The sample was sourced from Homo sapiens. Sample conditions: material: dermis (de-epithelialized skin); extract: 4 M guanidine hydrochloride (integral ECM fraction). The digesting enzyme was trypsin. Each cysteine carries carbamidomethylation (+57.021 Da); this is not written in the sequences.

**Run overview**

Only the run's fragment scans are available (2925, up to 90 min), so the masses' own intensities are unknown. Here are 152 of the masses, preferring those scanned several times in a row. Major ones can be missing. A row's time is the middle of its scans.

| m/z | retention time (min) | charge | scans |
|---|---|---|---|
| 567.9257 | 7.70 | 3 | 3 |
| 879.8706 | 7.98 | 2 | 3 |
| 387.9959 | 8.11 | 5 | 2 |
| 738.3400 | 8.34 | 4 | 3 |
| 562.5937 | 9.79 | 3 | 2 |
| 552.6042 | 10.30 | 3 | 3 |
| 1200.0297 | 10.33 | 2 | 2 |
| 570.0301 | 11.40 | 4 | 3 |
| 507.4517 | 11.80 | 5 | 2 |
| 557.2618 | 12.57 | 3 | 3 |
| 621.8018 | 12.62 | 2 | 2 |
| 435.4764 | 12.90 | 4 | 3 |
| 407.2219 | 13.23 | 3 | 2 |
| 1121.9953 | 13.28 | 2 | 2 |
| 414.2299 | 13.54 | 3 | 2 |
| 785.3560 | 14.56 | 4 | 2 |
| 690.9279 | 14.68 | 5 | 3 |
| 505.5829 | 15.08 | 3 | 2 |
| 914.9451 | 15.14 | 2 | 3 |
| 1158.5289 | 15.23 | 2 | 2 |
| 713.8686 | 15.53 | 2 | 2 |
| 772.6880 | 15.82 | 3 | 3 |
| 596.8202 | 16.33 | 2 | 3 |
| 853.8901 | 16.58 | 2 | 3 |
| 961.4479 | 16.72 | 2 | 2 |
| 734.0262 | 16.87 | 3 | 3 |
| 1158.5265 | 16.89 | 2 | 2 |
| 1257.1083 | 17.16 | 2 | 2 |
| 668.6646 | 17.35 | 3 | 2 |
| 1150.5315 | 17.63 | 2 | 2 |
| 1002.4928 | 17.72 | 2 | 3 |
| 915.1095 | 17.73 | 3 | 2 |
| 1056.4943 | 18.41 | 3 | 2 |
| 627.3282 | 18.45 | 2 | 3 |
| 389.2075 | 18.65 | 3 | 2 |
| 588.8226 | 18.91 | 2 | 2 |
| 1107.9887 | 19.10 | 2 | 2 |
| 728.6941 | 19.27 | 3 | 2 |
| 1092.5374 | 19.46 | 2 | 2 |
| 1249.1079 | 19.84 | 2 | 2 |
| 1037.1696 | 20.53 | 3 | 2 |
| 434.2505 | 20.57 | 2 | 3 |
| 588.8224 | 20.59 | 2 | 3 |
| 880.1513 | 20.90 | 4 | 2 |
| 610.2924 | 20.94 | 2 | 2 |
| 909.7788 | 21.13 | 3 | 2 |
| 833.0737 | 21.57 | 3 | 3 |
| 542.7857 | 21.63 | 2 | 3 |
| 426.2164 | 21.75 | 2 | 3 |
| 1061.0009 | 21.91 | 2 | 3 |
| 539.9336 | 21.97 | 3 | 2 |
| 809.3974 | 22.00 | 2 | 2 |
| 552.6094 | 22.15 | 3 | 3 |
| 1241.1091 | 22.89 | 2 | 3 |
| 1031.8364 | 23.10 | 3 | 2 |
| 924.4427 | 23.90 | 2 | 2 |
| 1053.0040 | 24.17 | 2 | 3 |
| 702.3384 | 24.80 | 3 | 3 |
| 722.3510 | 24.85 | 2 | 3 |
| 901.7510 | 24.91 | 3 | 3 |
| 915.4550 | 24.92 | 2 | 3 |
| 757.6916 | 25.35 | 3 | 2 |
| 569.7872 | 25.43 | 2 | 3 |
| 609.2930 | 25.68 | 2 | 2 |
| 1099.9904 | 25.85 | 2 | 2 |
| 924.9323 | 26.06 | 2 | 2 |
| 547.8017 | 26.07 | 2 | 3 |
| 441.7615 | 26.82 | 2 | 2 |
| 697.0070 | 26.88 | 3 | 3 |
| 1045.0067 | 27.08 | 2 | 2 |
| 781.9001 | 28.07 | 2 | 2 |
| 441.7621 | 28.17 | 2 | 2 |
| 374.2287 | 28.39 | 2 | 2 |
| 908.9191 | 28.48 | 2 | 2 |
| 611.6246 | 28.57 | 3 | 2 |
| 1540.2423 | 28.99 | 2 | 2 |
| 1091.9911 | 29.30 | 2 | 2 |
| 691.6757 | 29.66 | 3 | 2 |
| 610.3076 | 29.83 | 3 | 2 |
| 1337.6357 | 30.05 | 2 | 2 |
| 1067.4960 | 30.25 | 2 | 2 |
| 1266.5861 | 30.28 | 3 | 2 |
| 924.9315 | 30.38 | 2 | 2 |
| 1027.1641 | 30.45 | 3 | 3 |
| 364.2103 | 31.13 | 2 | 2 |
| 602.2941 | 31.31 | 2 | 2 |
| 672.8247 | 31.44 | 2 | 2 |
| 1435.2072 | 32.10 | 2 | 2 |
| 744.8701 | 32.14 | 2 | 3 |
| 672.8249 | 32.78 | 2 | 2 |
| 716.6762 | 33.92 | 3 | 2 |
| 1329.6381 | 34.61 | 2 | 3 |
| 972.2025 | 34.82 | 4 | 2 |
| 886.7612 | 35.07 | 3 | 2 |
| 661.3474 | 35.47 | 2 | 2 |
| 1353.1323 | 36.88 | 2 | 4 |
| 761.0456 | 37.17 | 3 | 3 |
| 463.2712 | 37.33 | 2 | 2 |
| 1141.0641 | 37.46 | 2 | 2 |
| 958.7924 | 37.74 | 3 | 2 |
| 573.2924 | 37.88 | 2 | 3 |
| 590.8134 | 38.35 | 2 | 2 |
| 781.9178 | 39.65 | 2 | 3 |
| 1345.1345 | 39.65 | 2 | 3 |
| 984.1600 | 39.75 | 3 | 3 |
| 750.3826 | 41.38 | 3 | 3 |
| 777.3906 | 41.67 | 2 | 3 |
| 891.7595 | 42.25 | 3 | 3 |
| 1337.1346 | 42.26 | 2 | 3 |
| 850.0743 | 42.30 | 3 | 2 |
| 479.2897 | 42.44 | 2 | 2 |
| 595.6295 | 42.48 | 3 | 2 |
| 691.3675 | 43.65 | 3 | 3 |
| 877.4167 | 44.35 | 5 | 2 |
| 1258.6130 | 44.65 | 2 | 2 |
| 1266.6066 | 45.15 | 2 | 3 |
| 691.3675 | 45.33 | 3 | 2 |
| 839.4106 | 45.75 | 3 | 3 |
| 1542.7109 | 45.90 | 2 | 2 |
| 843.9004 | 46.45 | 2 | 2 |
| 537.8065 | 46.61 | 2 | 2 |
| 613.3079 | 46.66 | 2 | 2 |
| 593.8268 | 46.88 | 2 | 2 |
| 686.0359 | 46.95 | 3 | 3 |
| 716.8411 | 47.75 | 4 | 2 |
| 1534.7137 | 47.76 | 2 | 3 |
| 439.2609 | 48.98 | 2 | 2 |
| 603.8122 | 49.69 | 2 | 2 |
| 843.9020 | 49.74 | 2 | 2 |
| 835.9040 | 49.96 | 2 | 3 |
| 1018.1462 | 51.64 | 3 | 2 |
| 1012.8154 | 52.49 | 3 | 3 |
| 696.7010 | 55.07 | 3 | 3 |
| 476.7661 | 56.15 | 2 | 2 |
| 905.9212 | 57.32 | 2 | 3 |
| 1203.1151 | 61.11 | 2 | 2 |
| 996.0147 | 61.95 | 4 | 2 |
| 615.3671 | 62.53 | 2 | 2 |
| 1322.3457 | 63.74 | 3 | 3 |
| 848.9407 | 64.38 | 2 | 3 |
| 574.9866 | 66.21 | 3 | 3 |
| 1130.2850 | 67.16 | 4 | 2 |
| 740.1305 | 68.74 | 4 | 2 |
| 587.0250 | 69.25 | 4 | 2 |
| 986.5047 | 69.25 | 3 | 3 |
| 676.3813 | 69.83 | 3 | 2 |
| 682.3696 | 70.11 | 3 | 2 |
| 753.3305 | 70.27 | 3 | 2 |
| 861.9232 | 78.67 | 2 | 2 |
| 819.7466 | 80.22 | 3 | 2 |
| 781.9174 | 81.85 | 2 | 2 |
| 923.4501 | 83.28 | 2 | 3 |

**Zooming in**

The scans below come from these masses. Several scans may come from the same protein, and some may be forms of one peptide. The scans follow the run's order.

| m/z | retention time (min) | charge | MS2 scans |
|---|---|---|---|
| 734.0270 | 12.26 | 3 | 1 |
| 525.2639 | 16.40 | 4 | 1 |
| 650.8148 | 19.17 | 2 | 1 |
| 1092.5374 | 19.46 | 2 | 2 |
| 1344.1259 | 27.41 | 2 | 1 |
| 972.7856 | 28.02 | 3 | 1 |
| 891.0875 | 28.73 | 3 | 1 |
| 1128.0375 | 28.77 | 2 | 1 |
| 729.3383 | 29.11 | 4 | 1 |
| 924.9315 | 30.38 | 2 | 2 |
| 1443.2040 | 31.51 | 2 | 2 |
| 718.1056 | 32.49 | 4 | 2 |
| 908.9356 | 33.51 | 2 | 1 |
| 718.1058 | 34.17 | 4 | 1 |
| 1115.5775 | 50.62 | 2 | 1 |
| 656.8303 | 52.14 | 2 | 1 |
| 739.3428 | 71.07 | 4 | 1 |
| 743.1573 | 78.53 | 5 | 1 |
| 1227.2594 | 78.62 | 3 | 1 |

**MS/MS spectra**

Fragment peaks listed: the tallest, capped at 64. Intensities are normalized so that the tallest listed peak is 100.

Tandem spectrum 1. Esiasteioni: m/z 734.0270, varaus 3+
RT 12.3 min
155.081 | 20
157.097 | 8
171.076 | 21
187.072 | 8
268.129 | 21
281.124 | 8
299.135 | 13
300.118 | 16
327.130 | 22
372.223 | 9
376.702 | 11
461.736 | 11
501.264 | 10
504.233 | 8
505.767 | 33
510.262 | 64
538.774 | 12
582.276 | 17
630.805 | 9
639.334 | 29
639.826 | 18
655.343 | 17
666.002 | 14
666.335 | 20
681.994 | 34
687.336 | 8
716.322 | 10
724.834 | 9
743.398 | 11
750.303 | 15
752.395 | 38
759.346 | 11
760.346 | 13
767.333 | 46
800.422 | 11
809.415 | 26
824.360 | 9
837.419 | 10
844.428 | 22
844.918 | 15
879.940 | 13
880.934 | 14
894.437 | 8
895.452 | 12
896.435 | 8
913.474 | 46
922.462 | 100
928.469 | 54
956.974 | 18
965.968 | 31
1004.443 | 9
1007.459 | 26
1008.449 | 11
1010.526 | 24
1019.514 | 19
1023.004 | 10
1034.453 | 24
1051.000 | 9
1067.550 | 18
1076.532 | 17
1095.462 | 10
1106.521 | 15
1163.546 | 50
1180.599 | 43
Candidate sequences:
1. VGP[Oxidation]P[Oxidation]GPSGNAGPP[Oxidation]GPP[Oxidation]GPAGKEGGK [40%]
From: Collagen alpha-1(I) chain (COL1A1, P02452), if the peptide is right
Marked peaks:
743.398  y8
800.422  y9
913.474  y10
1010.526  y11
505.767  y11(2+)
1067.550  y12
1180.599  y13
639.334  y14(2+)
880.934  y20(2+)
965.968  y22(2+)
681.994  y23(3+)
1051.000  y24(2+)
157.097  b2
501.264  y5-17
895.452  y10-18
896.435  y10-17
630.805  y14-17(2+)
956.974  y22-18(2+)
268.129  int. P[Oxidation]GP
299.135  int. GPSG

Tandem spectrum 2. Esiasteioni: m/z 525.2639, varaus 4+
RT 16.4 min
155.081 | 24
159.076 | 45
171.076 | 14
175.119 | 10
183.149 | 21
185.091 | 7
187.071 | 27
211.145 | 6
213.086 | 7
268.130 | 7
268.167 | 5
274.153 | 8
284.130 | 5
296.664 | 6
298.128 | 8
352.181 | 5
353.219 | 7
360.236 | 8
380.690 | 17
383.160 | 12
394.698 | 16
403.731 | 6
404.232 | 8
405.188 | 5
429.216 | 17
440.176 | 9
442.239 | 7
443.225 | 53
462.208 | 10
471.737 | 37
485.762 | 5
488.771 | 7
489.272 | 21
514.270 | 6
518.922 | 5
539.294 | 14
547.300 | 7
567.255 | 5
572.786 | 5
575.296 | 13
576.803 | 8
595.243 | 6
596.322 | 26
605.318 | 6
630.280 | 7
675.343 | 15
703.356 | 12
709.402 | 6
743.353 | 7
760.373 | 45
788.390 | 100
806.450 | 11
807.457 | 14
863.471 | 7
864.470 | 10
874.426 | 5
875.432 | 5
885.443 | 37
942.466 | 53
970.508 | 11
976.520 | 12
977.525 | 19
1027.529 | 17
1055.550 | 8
Candidate sequences:
1. GEP[Oxidation]GPHGIQGPIGPP[Oxidation]GEEGKR [70%]
2. GEPGP[Oxidation]HGIQGPIGPP[Oxidation]GEEGKR [5%]
The peaks do not settle the modification site.
From: Collagen alpha-2(V) chain (COL5A2, P05997), if the peptide is right
Marked peaks under the best match:
175.119  y1
360.236  y3
675.343  y6
788.390  y7
394.698  y7(2+)
885.443  y8
443.225  y8(2+)
942.466  y9
471.737  y9(2+)
1055.550  y10
576.803  y11(2+)
605.318  y12(2+)
187.071  b2
743.353  b8-18
159.076  a2
155.081  int. GP
171.076  int. P[Oxidation]G
183.149  int. PI-28
211.145  int. PI
268.130  int. P[Oxidation]GP
268.167  int. GPI
405.188  int. P[Oxidation]GPH
462.208  int. P[Oxidation]GPHG
575.296  int. P[Oxidation]GPHGI

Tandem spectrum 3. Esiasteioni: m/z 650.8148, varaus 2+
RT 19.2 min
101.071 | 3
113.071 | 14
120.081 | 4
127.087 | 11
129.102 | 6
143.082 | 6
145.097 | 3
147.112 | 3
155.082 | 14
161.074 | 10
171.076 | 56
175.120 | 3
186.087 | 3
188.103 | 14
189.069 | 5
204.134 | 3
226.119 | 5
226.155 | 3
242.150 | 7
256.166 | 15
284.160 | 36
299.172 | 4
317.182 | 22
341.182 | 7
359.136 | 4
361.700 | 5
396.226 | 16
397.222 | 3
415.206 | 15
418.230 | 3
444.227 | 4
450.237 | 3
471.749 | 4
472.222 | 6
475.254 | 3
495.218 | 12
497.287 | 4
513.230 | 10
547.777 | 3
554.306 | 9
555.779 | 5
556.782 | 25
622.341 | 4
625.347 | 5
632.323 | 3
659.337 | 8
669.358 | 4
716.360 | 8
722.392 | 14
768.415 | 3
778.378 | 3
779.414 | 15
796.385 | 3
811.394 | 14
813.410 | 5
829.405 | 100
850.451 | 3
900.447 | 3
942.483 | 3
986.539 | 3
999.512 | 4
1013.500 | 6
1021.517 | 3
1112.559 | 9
Candidate sequences:
1. GMP[Oxidation]GLP[Oxidation]GP[Oxidation]AGTP[Oxidation]GK [75%]
From: Collagen alpha-2(V) chain (COL5A2, P05997), if the peptide is right
Marked peaks:
147.112  y1
204.134  y2
317.182  y3
418.230  y4
475.254  y5
659.337  y7
716.360  y8
829.405  y9
415.206  y9(2+)
942.483  y10
471.749  y10(2+)
999.512  y11
1112.559  y12
556.782  y12(2+)
189.069  b2
359.136  b4
472.222  b5
129.102  y1-18
299.172  y3-18
811.394  y9-18
547.777  y12-18(2+)
161.074  a2
444.227  a5
143.082  int. P[Oxidation]G-28
171.076  int. P[Oxidation]G
284.160  int. P[Oxidation]GL
341.182  int. GLP[Oxidation]G
513.230  int. P[Oxidation]GP[Oxidation]AGT

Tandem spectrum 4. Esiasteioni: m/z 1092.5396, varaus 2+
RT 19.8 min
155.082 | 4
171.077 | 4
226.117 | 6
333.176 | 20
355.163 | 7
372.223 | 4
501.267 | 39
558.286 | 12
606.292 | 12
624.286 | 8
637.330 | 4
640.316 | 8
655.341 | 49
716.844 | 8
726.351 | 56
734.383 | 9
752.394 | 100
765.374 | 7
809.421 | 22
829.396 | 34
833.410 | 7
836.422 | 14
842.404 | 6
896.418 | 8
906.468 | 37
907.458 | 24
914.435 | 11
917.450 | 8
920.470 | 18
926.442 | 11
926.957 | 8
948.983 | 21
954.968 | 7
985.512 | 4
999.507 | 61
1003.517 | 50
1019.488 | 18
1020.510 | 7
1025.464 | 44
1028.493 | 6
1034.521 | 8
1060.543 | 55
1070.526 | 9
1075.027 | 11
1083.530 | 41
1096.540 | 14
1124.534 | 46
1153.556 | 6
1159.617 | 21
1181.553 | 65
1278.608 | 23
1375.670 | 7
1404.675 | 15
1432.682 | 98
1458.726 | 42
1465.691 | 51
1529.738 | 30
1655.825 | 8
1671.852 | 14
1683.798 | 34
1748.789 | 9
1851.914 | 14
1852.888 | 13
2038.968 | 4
Candidate sequences:
1. GETGPAGRP[Oxidation]GEVGPPGPPGPAGEK [70%]
From: Collagen alpha-1(I) chain (COL1A1, P02452), if the peptide is right
Marked peaks:
333.176  y3
501.267  y5
558.286  y6
655.341  y7
752.394  y8
809.421  y9
906.468  y10
1003.517  y11
1060.543  y12
1159.617  y13
1458.726  y16
1671.852  y18
836.422  y18(2+)
920.470  y20(2+)
948.983  y21(2+)
999.507  y22(2+)
726.351  b8
896.418  b10
1025.464  b11
1124.534  b12
1181.553  b13
1278.608  b14
1375.670  b15
1432.682  b16
716.844  b16(2+)
1529.738  b17
765.374  b17(2+)
1683.798  b19
842.404  b19(2+)
1851.914  b21
926.442  b21(2+)
954.968  b22(2+)
1019.488  b23(2+)
637.330  y7-18
734.383  y8-18
985.512  y11-18
833.410  b19-18(2+)
917.450  b21-18(2+)
1096.540  a12
1153.556  a13
1655.825  a19
1083.530  precursor-18(2+)
155.082  int. GP
171.077  int. P[Oxidation]G
226.117  int. GPA
355.163  int. PAGE

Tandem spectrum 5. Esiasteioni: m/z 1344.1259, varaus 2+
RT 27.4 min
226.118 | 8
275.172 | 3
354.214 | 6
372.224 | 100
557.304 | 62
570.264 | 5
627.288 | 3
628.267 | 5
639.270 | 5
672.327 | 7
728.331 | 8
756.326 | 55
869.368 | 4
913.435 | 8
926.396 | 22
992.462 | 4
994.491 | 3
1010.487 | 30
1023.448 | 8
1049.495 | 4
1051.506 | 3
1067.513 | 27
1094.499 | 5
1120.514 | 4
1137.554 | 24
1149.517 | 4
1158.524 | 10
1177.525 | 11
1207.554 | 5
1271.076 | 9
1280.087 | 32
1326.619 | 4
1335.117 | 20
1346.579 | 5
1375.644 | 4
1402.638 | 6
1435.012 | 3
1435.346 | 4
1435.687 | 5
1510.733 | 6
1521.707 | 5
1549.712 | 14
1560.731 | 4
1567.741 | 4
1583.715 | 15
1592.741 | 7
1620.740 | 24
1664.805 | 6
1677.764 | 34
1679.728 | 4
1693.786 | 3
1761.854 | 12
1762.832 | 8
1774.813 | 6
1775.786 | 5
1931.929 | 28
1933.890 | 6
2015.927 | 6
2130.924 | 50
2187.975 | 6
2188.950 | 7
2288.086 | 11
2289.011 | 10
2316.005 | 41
Candidate sequences:
1. GAP[Oxidation]GDRGEP[Oxidation]GPPGPAGFAGPP[Oxidation]GADGQPGAK [60%]
From: Collagen alpha-1(I) chain (COL1A1, P02452), if the peptide is right
Marked peaks:
275.172  y3
372.224  y4
557.304  y6
672.327  y7
913.435  y10
1010.487  y11
1067.513  y12
1510.733  y17
1567.741  y18
1664.805  y19
1761.854  y20
1931.929  y22
1137.554  y25(2+)
1280.087  y28(2+)
570.264  b6
627.288  b7
756.326  b8
869.368  b9
926.396  b10
1023.448  b11
1120.514  b12
1177.525  b13
1402.638  b16
1549.712  b17
1620.740  b18
1677.764  b19
1774.813  b20
2015.927  b23
2187.975  b25
1094.499  b25(2+)
2316.005  b26
1158.524  b26(2+)
1271.076  b29(2+)
354.214  y4-18
1049.495  y12-18
1149.517  b26-18(2+)
728.331  a8
1521.707  a17
1592.741  a18
1335.117  precursor-18(2+)
226.118  int. QP
628.267  int. P[Oxidation]GDRGE

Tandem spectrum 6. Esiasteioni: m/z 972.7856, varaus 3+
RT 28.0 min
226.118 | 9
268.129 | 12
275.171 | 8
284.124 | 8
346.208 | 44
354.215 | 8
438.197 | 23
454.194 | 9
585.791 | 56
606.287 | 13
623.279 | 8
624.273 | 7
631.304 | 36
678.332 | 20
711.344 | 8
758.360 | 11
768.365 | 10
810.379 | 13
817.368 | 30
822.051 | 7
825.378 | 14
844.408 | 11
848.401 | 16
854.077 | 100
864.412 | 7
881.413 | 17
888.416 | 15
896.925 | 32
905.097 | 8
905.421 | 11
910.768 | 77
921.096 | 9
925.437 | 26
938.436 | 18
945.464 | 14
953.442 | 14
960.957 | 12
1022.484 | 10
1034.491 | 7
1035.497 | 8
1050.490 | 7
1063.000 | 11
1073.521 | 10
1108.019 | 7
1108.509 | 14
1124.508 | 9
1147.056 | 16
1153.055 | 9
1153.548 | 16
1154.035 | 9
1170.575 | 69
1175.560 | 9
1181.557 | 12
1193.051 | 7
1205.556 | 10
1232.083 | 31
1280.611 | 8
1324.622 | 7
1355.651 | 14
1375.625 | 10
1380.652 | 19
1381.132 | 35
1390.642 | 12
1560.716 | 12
Candidate sequences:
1. GEP[Oxidation]GPP[Oxidation]GPAGFAGPPGADGQPGAKGEP[Oxidation]GDAGAK [60%]
2. GEPGP[Oxidation]P[Oxidation]GPAGFAGPPGADGQPGAKGEP[Oxidation]GDAGAK [5%]
The peaks do not settle the modification site.
From: Collagen alpha-1(I) chain (COL1A1, P02452), if the peptide is right
Marked peaks under the best match:
275.171  y3
346.208  y4
631.304  y7
817.368  y9
945.464  y10
1073.521  y12
1170.575  y13
585.791  y13(2+)
1355.651  y15
678.332  y15(2+)
848.401  y19(2+)
896.925  y20(2+)
925.437  y21(2+)
960.957  y22(2+)
1034.491  y23(2+)
1063.000  y24(2+)
1147.056  y26(2+)
1175.560  y27(2+)
1232.083  y28(2+)
1280.611  y29(2+)
910.768  y31(3+)
454.194  b5
1124.508  b13
1375.625  b16
1050.490  b24(2+)
1153.548  y13-17
888.416  y20-17(2+)
226.118  int. QP
268.129  int. P[Oxidation]GP
354.215  int. PGAK
438.197  int. P[Oxidation]GPP[Oxidation]G

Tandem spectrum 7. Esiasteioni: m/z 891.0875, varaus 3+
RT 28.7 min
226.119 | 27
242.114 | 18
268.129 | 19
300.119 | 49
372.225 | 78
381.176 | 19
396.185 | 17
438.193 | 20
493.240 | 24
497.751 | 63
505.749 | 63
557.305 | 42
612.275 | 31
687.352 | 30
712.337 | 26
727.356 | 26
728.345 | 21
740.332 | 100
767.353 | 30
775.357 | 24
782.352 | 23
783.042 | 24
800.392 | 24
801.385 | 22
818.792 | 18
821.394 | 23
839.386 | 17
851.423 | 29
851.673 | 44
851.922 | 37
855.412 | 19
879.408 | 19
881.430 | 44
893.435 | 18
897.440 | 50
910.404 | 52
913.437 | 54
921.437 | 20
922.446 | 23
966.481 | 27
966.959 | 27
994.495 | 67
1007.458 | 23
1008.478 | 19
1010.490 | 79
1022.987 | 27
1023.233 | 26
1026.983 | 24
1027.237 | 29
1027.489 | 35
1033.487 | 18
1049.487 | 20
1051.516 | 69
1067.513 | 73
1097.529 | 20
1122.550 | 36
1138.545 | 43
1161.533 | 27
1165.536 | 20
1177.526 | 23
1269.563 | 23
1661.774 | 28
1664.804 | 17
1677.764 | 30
Candidate sequences:
1. GAPGDRGEP[Oxidation]GPP[Oxidation]GPAGFAGPPGADGQPGAK [35%]
From: Collagen alpha-1(I) chain (COL1A1, P02452), if the peptide is right
Marked peaks:
372.225  y4
557.305  y6
800.392  y9
897.440  y10
994.495  y11
497.751  y11(2+)
1051.516  y12
1122.550  y13
1664.804  y19
881.430  y20(2+)
226.119  b3
740.332  b8
910.404  b10
1007.458  b11
1177.526  b13
775.357  b17(2+)
1677.764  b19
839.386  b19(2+)
712.337  a8
268.129  int. P[Oxidation]GP
300.119  int. GEP[Oxidation]
381.176  int. P[Oxidation]GPP[Oxidation]
396.185  int. P[Oxidation]GPAG
493.240  int. PP[Oxidation]GPAG
612.275  int. PGDRGE

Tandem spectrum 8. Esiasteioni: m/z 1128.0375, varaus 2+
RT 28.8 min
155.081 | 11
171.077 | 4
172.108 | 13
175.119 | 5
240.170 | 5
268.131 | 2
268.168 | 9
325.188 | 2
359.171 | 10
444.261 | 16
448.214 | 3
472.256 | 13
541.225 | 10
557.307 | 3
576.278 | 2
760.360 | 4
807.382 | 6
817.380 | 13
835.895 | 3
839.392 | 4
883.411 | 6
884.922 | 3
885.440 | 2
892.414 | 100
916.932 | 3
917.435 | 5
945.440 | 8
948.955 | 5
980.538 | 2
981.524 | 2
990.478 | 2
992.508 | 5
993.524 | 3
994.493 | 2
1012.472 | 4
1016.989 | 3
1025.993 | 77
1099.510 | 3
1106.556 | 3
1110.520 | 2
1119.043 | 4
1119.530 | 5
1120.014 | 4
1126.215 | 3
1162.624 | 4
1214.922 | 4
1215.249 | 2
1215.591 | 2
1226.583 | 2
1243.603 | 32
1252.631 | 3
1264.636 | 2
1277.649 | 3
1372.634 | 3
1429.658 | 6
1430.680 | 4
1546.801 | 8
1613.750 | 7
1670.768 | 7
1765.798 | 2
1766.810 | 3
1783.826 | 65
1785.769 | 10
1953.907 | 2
Candidate sequences:
1. GFPGLP[Oxidation]GPSGEP[Oxidation]GKQGPSGASGER [75%]
From: Collagen alpha-1(I) chain (COL1A1, P02452), if the peptide is right
Marked peaks:
175.119  y1
448.214  y4
576.278  y6
760.360  y8
817.380  y9
945.440  y10
1243.603  y13
1372.634  y14
1429.658  y15
1613.750  y17
807.382  y17(2+)
1670.768  y18
835.895  y18(2+)
1783.826  y19
892.414  y19(2+)
948.955  y20(2+)
1953.907  y21
1025.993  y22(2+)
359.171  b4
472.256  b5
1012.472  b11
1226.583  y13-17
1765.798  y19-18
1766.810  y19-17
883.411  y19-18(2+)
1016.989  y22-18(2+)
444.261  a5
1119.043  precursor-18(2+)
1119.530  precursor-17(2+)
155.081  int. PG
171.077  int. P[Oxidation]G
268.131  int. P[Oxidation]GP
268.168  int. PGL
541.225  int. P[Oxidation]GPSGE

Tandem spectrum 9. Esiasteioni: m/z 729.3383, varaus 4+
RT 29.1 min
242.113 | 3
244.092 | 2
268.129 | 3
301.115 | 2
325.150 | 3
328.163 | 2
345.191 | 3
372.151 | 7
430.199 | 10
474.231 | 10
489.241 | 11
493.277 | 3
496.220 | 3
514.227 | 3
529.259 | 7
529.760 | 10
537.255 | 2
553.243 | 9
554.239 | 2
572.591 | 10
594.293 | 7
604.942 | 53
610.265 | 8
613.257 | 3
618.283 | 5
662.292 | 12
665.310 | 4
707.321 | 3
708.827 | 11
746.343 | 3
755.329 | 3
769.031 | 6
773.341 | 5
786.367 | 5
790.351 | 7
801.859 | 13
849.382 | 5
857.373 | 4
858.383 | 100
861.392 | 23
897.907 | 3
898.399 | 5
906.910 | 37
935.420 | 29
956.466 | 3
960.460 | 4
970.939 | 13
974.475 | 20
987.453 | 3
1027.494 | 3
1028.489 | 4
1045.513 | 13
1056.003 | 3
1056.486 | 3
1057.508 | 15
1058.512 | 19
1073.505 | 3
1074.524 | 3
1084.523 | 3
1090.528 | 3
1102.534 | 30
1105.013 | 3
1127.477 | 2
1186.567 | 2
Candidate sequences:
1. GPP[Oxidation]GPMGPPGLAGPP[Oxidation]GESGREGAP[Oxidation]GAEGSP[Oxidation]GR [70%]
From: Collagen alpha-1(I) chain (COL1A1, P02452), if the peptide is right
Marked peaks:
345.191  y3
489.241  y5
618.283  y6
746.343  y8
430.199  y9(2+)
987.453  y11
665.310  y14(2+)
708.827  y15(2+)
773.341  y16(2+)
801.859  y17(2+)
858.383  y18(2+)
572.591  y18(3+)
906.910  y19(2+)
604.942  y19(3+)
935.420  y20(2+)
970.939  y21(2+)
769.031  y25(3+)
268.129  b3
325.150  b4
553.243  b6
610.265  b7
707.321  b8
861.392  b10
974.475  b11
1045.513  b12
1102.534  b13
1028.489  b23(2+)
328.163  y3-17
849.382  y18-18(2+)
897.907  y19-18(2+)
898.399  y19-17(2+)
786.367  b9-18
956.466  b11-18
1084.523  b13-18
1105.013  b25-17(2+)
242.113  int. GAP[Oxidation]
493.277  int. PPGLAG
496.220  int. PP[Oxidation]GPM

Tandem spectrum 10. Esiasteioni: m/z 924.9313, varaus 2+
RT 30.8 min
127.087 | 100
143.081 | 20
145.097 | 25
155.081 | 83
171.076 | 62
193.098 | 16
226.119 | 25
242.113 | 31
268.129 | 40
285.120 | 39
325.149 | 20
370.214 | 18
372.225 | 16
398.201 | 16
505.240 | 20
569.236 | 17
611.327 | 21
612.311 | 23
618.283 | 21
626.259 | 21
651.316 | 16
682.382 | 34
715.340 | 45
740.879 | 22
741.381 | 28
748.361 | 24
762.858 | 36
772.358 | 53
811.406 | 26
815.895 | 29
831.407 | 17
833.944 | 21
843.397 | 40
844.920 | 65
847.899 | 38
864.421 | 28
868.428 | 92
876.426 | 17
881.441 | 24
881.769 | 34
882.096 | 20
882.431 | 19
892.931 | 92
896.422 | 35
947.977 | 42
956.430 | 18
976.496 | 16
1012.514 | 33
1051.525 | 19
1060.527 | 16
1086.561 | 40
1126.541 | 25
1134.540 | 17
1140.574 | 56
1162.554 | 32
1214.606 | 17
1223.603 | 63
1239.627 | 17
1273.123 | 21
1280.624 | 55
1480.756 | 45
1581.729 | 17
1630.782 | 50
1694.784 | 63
Candidate sequences:
1. GPP[Oxidation]GP[Oxidation]MGPP[Oxidation]GLAGPP[Oxidation]GESGR [40%]
2. GPP[Oxidation]GPM[Oxidation]GPP[Oxidation]GLAGPP[Oxidation]GESGR [35%]
The peaks do not settle the modification site.
From: Collagen alpha-1(I) chain (COL1A1, P02452), if the peptide is right
Marked peaks under the best match:
505.240  y5
618.283  y6
715.340  y7
772.358  y8
843.397  y9
1126.541  y12
1223.603  y13
612.311  y13(2+)
1280.624  y14
762.858  y16(2+)
1581.729  y17
1694.784  y18
847.899  y18(2+)
896.422  y19(2+)
155.081  b2
268.129  b3
325.149  b4
569.236  b6
626.259  b7
1134.540  b13
127.087  a2
226.119  int. AGP

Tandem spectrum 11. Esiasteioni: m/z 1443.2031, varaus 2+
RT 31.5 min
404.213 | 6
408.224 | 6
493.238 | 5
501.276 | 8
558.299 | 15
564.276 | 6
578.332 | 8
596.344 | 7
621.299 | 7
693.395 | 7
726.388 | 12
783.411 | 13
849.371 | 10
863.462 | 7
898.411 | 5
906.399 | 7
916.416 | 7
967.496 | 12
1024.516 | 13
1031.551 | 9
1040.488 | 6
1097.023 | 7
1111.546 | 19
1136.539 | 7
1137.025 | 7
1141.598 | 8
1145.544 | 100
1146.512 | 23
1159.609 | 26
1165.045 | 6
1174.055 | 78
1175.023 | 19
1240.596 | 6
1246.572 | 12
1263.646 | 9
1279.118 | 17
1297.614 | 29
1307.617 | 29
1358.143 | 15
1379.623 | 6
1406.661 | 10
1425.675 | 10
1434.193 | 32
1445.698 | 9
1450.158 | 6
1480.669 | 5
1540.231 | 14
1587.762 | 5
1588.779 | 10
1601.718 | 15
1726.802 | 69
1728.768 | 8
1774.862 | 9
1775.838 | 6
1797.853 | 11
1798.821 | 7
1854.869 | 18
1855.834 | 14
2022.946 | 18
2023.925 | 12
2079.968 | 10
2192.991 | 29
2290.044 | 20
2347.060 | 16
Candidate sequences: no confident match

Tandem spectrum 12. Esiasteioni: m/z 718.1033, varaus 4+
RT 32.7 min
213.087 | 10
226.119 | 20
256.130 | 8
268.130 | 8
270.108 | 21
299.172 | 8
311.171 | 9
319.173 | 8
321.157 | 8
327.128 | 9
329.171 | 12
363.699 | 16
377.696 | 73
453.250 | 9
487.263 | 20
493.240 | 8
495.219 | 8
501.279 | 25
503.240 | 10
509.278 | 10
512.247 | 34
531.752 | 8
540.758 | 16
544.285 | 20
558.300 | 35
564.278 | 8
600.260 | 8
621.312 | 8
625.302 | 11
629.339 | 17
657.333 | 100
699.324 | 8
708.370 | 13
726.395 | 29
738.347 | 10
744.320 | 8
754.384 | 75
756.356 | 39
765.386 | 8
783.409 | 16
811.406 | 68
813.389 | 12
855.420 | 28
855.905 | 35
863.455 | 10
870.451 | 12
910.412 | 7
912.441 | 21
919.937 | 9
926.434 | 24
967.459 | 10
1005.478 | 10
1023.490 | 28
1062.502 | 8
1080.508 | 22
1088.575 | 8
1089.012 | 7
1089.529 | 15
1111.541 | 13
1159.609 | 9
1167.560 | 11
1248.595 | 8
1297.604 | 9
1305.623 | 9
Candidate sequences:
1. GLTGPIGPP[Oxidation]GPAGAP[Oxidation]GDKGESGPSGPAGPTGAR [35%]
From: Collagen alpha-1(I) chain (COL1A1, P02452), if the peptide is right
Marked peaks:
501.279  y5
558.300  y6
629.339  y7
726.395  y8
363.699  y8(2+)
783.409  y9
870.451  y10
1111.541  y13
1297.604  y15
855.905  y19(2+)
919.937  y21(2+)
1089.012  y25(2+)
863.455  b10
1088.575  b13
1159.609  b14
708.370  y8-18
1023.490  y24-18(2+)
1080.508  y25-17(2+)
311.171  b4-18
226.119  int. GPA
256.130  int. TGP
268.130  int. GPP[Oxidation]
493.240  int. PP[Oxidation]GPAG
600.260  int. P[Oxidation]GDKGE

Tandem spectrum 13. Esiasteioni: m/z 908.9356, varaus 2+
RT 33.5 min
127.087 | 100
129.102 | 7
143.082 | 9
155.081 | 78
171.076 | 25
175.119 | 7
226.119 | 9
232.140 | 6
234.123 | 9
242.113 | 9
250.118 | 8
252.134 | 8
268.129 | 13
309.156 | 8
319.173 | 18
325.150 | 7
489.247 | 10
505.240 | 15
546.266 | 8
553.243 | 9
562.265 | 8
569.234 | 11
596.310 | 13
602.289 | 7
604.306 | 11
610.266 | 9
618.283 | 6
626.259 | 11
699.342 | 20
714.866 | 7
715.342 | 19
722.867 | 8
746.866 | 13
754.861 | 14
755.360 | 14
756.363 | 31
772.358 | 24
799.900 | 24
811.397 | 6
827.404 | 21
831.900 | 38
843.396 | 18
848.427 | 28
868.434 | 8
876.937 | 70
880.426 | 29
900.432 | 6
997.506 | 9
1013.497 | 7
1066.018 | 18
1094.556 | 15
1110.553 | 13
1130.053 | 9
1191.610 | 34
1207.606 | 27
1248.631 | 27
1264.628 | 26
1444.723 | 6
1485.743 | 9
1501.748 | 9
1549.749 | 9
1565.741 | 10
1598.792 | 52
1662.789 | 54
Candidate sequences:
1. GPP[Oxidation]GPMGPP[Oxidation]GLAGPPGESGR [35%]
2. GPP[Oxidation]GPMGPPGLAGPP[Oxidation]GESGR [15%]
3. GPPGPM[Oxidation]GPP[Oxidation]GLAGPPGESGR [5%]
The peaks do not settle the modification site.
From: Collagen alpha-1(I) chain (COL1A1, P02452), if the peptide is right
Marked peaks under the best match:
175.119  y1
232.140  y2
319.173  y3
505.240  y5
602.289  y6
699.342  y7
756.363  y8
827.404  y9
997.506  y11
1110.553  y12
1207.606  y13
604.306  y13(2+)
1264.628  y14
746.866  y16(2+)
1549.749  y17
1662.789  y18
831.900  y18(2+)
880.426  y19(2+)
155.081  b2
268.129  b3
325.150  b4
553.243  b6
610.266  b7
250.118  b3-18
127.087  a2
143.082  int. P[Oxidation]G-28
171.076  int. P[Oxidation]G
226.119  int. AGP
252.134  int. GPP
309.156  int. GPPG

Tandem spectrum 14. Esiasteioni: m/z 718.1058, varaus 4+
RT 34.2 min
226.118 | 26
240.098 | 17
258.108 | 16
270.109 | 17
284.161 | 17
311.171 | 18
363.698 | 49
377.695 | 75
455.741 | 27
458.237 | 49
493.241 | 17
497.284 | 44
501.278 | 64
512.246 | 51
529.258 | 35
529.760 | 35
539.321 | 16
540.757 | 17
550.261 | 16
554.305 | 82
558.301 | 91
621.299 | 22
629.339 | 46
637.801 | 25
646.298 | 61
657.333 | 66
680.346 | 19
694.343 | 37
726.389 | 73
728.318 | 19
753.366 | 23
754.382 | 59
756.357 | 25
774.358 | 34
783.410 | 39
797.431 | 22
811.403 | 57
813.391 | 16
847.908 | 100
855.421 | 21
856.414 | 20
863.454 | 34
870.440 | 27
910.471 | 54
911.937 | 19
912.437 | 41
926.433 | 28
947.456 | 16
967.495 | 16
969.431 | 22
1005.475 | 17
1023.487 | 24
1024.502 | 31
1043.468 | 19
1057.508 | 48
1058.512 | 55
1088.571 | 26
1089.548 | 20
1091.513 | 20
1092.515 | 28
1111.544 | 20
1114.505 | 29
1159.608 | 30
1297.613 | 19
Candidate sequences:
1. GLTGPIGPP[Oxidation]GP[Oxidation]AGAPGDKGESGPSGPAGPTGAR [20%]
2. GLTGPIGP[Oxidation]P[Oxidation]GPAGAPGDKGESGPSGPAGPTGAR [10%]
The peaks do not settle the modification site.
From: Collagen alpha-1(I) chain (COL1A1, P02452), if the peptide is right
Marked peaks under the best match:
501.278  y5
558.301  y6
629.339  y7
726.389  y8
363.698  y8(2+)
783.410  y9
870.440  y10
967.495  y11
1111.544  y13
1297.613  y15
847.908  y19(2+)
911.937  y21(2+)
947.456  y22(2+)
539.321  b6
863.454  b10
1023.487  y24-18(2+)
311.171  b4-18
226.118  int. GAP
270.109  int. PGD
912.437  y21(2+) isotope

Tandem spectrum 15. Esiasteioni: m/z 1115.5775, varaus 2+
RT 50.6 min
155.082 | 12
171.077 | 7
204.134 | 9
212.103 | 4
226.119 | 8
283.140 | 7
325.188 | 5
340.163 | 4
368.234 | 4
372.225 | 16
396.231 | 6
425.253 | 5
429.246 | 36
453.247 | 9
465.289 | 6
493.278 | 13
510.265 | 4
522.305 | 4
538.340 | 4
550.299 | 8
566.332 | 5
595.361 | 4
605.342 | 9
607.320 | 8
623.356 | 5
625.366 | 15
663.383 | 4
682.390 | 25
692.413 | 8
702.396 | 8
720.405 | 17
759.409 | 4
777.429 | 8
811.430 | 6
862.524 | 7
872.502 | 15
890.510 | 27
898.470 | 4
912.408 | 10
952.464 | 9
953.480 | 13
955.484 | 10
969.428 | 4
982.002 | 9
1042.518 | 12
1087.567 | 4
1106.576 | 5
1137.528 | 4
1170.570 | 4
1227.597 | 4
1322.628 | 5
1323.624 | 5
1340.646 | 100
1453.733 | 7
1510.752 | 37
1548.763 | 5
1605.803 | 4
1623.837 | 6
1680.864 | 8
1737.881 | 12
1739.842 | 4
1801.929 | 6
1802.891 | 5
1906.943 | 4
Candidate sequences:
1. GPLGPAGGIGLP[Oxidation]GQSGSEGPVGPAGK [90%]
From: Collagen alpha-3(V) chain (COL5A3, P25940)
Marked peaks:
204.134  y2
372.225  y4
429.246  y5
625.366  y7
682.390  y8
811.430  y9
898.470  y10
955.484  y11
1042.518  y12
1170.570  y13
1227.597  y14
1340.646  y15
1453.733  y16
1510.752  y17
1623.837  y18
1680.864  y19
1737.881  y20
953.480  y22(2+)
982.002  y23(2+)
155.082  b2
325.188  b4
493.278  b6
550.299  b7
607.320  b8
720.405  b9
777.429  b10
890.510  b11
1548.763  b18
1322.628  y15-18
1323.624  y15-17
702.396  b9-18
759.409  b10-18
872.502  b11-18
522.305  a7
692.413  a9
1106.576  precursor-18(2+)
171.077  int. P[Oxidation]G
226.119  int. GPA
283.140  int. GPAG
453.247  int. PAGGIG

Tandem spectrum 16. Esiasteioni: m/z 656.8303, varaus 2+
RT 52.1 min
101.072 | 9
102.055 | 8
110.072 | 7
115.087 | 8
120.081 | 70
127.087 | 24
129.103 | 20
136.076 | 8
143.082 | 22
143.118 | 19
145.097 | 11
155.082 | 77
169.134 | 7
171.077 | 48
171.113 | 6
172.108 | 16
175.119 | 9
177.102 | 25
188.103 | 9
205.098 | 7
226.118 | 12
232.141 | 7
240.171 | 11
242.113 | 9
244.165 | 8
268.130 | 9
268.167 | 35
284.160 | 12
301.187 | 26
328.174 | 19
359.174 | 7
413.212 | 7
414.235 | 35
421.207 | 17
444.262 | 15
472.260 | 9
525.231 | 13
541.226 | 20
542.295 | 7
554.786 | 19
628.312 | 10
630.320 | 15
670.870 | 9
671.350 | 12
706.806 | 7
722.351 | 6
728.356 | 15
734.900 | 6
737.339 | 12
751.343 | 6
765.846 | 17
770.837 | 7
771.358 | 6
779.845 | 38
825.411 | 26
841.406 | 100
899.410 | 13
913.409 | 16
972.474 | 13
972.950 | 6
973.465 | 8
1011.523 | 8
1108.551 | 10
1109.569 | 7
Candidate sequences:
1. GFPGLP[Oxidation]GPSGEPGK [40%]
From: Collagen alpha-1(I) chain (COL1A1, P02452) (or a close relative), if the peptide is right
Marked peaks:
301.187  y3
728.356  y8
841.406  y9
421.207  y9(2+)
1011.523  y11
1108.551  y12
554.786  y12(2+)
628.312  y13(2+)
205.098  b2
359.174  b4
472.260  b5
129.103  y1-18
284.160  y3-17
177.102  a2
444.262  a5
242.113  int. GPS
268.130  int. P[Oxidation]GP
268.167  int. PGL
525.231  int. PSGEPG
541.226  int. P[Oxidation]GPSGE
102.055  immonium E
120.081  immonium F

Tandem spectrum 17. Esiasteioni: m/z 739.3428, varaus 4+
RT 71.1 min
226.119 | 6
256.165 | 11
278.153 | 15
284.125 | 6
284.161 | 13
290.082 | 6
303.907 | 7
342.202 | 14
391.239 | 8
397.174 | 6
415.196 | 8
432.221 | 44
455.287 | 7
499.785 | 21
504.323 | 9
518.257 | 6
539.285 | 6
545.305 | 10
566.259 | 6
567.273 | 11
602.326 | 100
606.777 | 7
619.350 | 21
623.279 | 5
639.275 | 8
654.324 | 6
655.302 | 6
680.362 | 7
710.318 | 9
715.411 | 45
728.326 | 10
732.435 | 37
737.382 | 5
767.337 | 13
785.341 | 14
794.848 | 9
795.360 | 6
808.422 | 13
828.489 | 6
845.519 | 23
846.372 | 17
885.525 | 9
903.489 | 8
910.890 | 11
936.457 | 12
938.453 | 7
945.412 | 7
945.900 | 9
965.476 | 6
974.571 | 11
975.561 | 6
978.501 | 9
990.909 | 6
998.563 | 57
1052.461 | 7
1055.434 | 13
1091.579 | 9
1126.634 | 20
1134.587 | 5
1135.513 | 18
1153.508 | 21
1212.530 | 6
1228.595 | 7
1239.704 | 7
Candidate sequences:
1. GPEGPQGPP[Oxidation]GHQGPP[Oxidation]GPDECEILDIIMK [35%]
From: Collagen alpha-1(VI) chain (COL6A1, P12109), if the peptide is right
Marked peaks:
278.153  y2
391.239  y3
504.323  y4
619.350  y5
732.435  y6
845.519  y7
974.571  y8
1134.587  y9
284.125  b3
566.259  b6
623.279  b7
1212.530  b13
606.777  b13(2+)
655.302  b14(2+)
846.372  b18(2+)
910.890  b19(2+)
990.909  b20(2+)
1055.434  b21(2+)
602.326  y5-17
715.411  y6-17
828.489  y7-17
226.119  int. PQ
290.082  int. EC
342.202  int. ILD
455.287  int. ILDI

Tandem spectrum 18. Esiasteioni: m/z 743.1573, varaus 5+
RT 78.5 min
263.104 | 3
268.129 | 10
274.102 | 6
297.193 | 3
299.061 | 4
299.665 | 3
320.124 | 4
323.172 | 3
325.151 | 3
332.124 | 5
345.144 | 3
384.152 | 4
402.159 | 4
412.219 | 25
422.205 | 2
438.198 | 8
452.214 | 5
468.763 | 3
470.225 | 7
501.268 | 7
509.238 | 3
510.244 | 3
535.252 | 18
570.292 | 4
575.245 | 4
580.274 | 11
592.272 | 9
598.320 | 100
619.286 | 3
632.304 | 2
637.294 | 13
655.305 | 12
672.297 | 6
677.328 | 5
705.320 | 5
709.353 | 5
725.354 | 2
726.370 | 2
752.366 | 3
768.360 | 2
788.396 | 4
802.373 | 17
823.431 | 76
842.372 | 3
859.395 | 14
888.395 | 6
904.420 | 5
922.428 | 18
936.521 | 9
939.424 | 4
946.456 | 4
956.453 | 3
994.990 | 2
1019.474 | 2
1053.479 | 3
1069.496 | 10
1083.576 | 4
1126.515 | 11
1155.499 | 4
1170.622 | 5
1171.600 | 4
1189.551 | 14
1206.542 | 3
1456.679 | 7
Candidate sequences:
1. TGDAGPVGPP[Oxidation]GPP[Oxidation]GPP[Oxidation]GPP[Oxidation]GPPSAGFDFSFLPQPPQEK [35%]
From: Collagen alpha-1(I) chain (COL1A1, P02452), if the peptide is right
Marked peaks:
501.268  y4
598.320  y5
299.665  y5(2+)
726.370  y6
823.431  y7
412.219  y7(2+)
936.521  y8
468.763  y8(2+)
1083.576  y9
1170.622  y10
946.456  y17(2+)
994.990  y18(2+)
274.102  b3
345.144  b4
402.159  b5
655.305  b8
752.366  b9
922.428  b11
1019.474  b12
1189.551  b14
1456.679  b17
709.353  y6-17
384.152  b5-18
580.274  b7-18
637.294  b8-18
904.420  b11-18
263.104  int. FD
268.129  int. GPP[Oxidation]
320.124  int. GFD
323.172  int. PQP
325.151  int. GPP[Oxidation]G
438.198  int. P[Oxidation]GPP[Oxidation]G
452.214  int. PPQE
535.252  int. PP[Oxidation]GPP[Oxidation]G
575.245  int. PSAGFD
677.328  int. PQPPQE

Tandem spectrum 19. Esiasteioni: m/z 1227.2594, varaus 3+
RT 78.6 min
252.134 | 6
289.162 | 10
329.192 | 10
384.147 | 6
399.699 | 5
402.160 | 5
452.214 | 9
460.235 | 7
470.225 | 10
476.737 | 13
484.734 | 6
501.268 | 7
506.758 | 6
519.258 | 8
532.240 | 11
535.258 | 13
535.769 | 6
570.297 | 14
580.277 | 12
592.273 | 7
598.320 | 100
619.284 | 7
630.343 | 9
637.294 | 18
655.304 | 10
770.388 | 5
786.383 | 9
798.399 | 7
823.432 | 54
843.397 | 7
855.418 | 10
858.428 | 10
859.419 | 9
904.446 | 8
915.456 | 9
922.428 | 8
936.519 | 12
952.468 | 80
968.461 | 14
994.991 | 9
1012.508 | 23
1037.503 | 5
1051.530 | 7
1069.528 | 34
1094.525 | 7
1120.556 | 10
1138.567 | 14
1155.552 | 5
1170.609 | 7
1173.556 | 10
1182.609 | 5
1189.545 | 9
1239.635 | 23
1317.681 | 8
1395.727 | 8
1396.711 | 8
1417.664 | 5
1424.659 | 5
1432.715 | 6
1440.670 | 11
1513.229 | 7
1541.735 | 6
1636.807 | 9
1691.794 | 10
Candidate sequences:
1. TGDAGPVGPP[Oxidation]GPPGPP[Oxidation]GPPGPPSAGFDFSFLPQPPQEK [25%]
2. TGDAGPVGPP[Oxidation]GPP[Oxidation]GPPGPPGPPSAGFDFSFLPQPPQEK [5%]
The peaks do not settle the modification site.
From: Collagen alpha-1(I) chain (COL1A1, P02452), if the peptide is right
Marked peaks under the best match:
501.268  y4
598.320  y5
823.432  y7
936.519  y8
1170.609  y10
1317.681  y11
1432.715  y12
1636.807  y14
994.991  y18(2+)
1120.556  y21(2+)
1513.229  y30(2+)
1541.735  y31(2+)
402.160  b5
655.304  b8
922.428  b11
1173.556  b14
1440.670  b17
1691.794  b20
384.147  b5-18
580.277  b7-18
637.294  b8-18
1155.552  b14-18
252.134  int. GPP
452.214  int. PPQE
519.258  int. PP[Oxidation]GPPG

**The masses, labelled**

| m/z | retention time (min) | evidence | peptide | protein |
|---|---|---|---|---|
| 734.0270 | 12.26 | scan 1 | VGP[Oxidation]P[Oxidation]GPSGNAGPP[Oxidation]GPP[Oxidation]GPAGKEGGK (only a guess) | COL1A1, if the peptide is right |
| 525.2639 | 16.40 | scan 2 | GEP[Oxidation]GPHGIQGPIGPP[Oxidation]GEEGKR (uncertain) | COL5A2, if the peptide is right |
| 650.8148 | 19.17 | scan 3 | GMP[Oxidation]GLP[Oxidation]GP[Oxidation]AGTP[Oxidation]GK (uncertain) | COL5A2, if the peptide is right |
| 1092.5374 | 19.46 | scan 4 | GETGPAGRP[Oxidation]GEVGPPGPPGPAGEK (uncertain) | COL1A1, if the peptide is right |
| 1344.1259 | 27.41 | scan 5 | GAP[Oxidation]GDRGEP[Oxidation]GPPGPAGFAGPP[Oxidation]GADGQPGAK (uncertain) | COL1A1, if the peptide is right |
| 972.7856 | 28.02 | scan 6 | GEP[Oxidation]GPP[Oxidation]GPAGFAGPPGADGQPGAKGEP[Oxidation]GDAGAK (uncertain) | COL1A1, if the peptide is right |
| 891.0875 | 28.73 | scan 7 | GAPGDRGEP[Oxidation]GPP[Oxidation]GPAGFAGPPGADGQPGAK (only a guess) | COL1A1, if the peptide is right |
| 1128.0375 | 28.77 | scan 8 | GFPGLP[Oxidation]GPSGEP[Oxidation]GKQGPSGASGER (uncertain) | COL1A1, if the peptide is right |
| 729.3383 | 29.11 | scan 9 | GPP[Oxidation]GPMGPPGLAGPP[Oxidation]GESGREGAP[Oxidation]GAEGSP[Oxidation]GR (uncertain) | COL1A1, if the peptide is right |
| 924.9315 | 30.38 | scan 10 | GPP[Oxidation]GP[Oxidation]MGPP[Oxidation]GLAGPP[Oxidation]GESGR (only a guess) | COL1A1, if the peptide is right |
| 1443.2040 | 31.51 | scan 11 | not assigned | - |
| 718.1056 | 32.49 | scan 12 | GLTGPIGPP[Oxidation]GPAGAP[Oxidation]GDKGESGPSGPAGPTGAR (only a guess) | COL1A1, if the peptide is right |
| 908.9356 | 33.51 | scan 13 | GPP[Oxidation]GPMGPP[Oxidation]GLAGPPGESGR (only a guess) | COL1A1, if the peptide is right |
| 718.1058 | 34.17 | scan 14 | GLTGPIGPP[Oxidation]GP[Oxidation]AGAPGDKGESGPSGPAGPTGAR (only a guess) | COL1A1, if the peptide is right |
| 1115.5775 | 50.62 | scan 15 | GPLGPAGGIGLP[Oxidation]GQSGSEGPVGPAGK | COL5A3 |
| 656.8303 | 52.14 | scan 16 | GFPGLP[Oxidation]GPSGEPGK (only a guess) | COL1A1 (or a close relative), if the peptide is right |
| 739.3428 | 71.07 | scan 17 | GPEGPQGPP[Oxidation]GHQGPP[Oxidation]GPDECEILDIIMK (only a guess) | COL6A1, if the peptide is right |
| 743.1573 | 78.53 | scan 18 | TGDAGPVGPP[Oxidation]GPP[Oxidation]GPP[Oxidation]GPP[Oxidation]GPPSAGFDFSFLPQPPQEK (only a guess) | COL1A1, if the peptide is right |
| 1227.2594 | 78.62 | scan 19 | TGDAGPVGPP[Oxidation]GPPGPP[Oxidation]GPPGPPSAGFDFSFLPQPPQEK (only a guess) | COL1A1, if the peptide is right |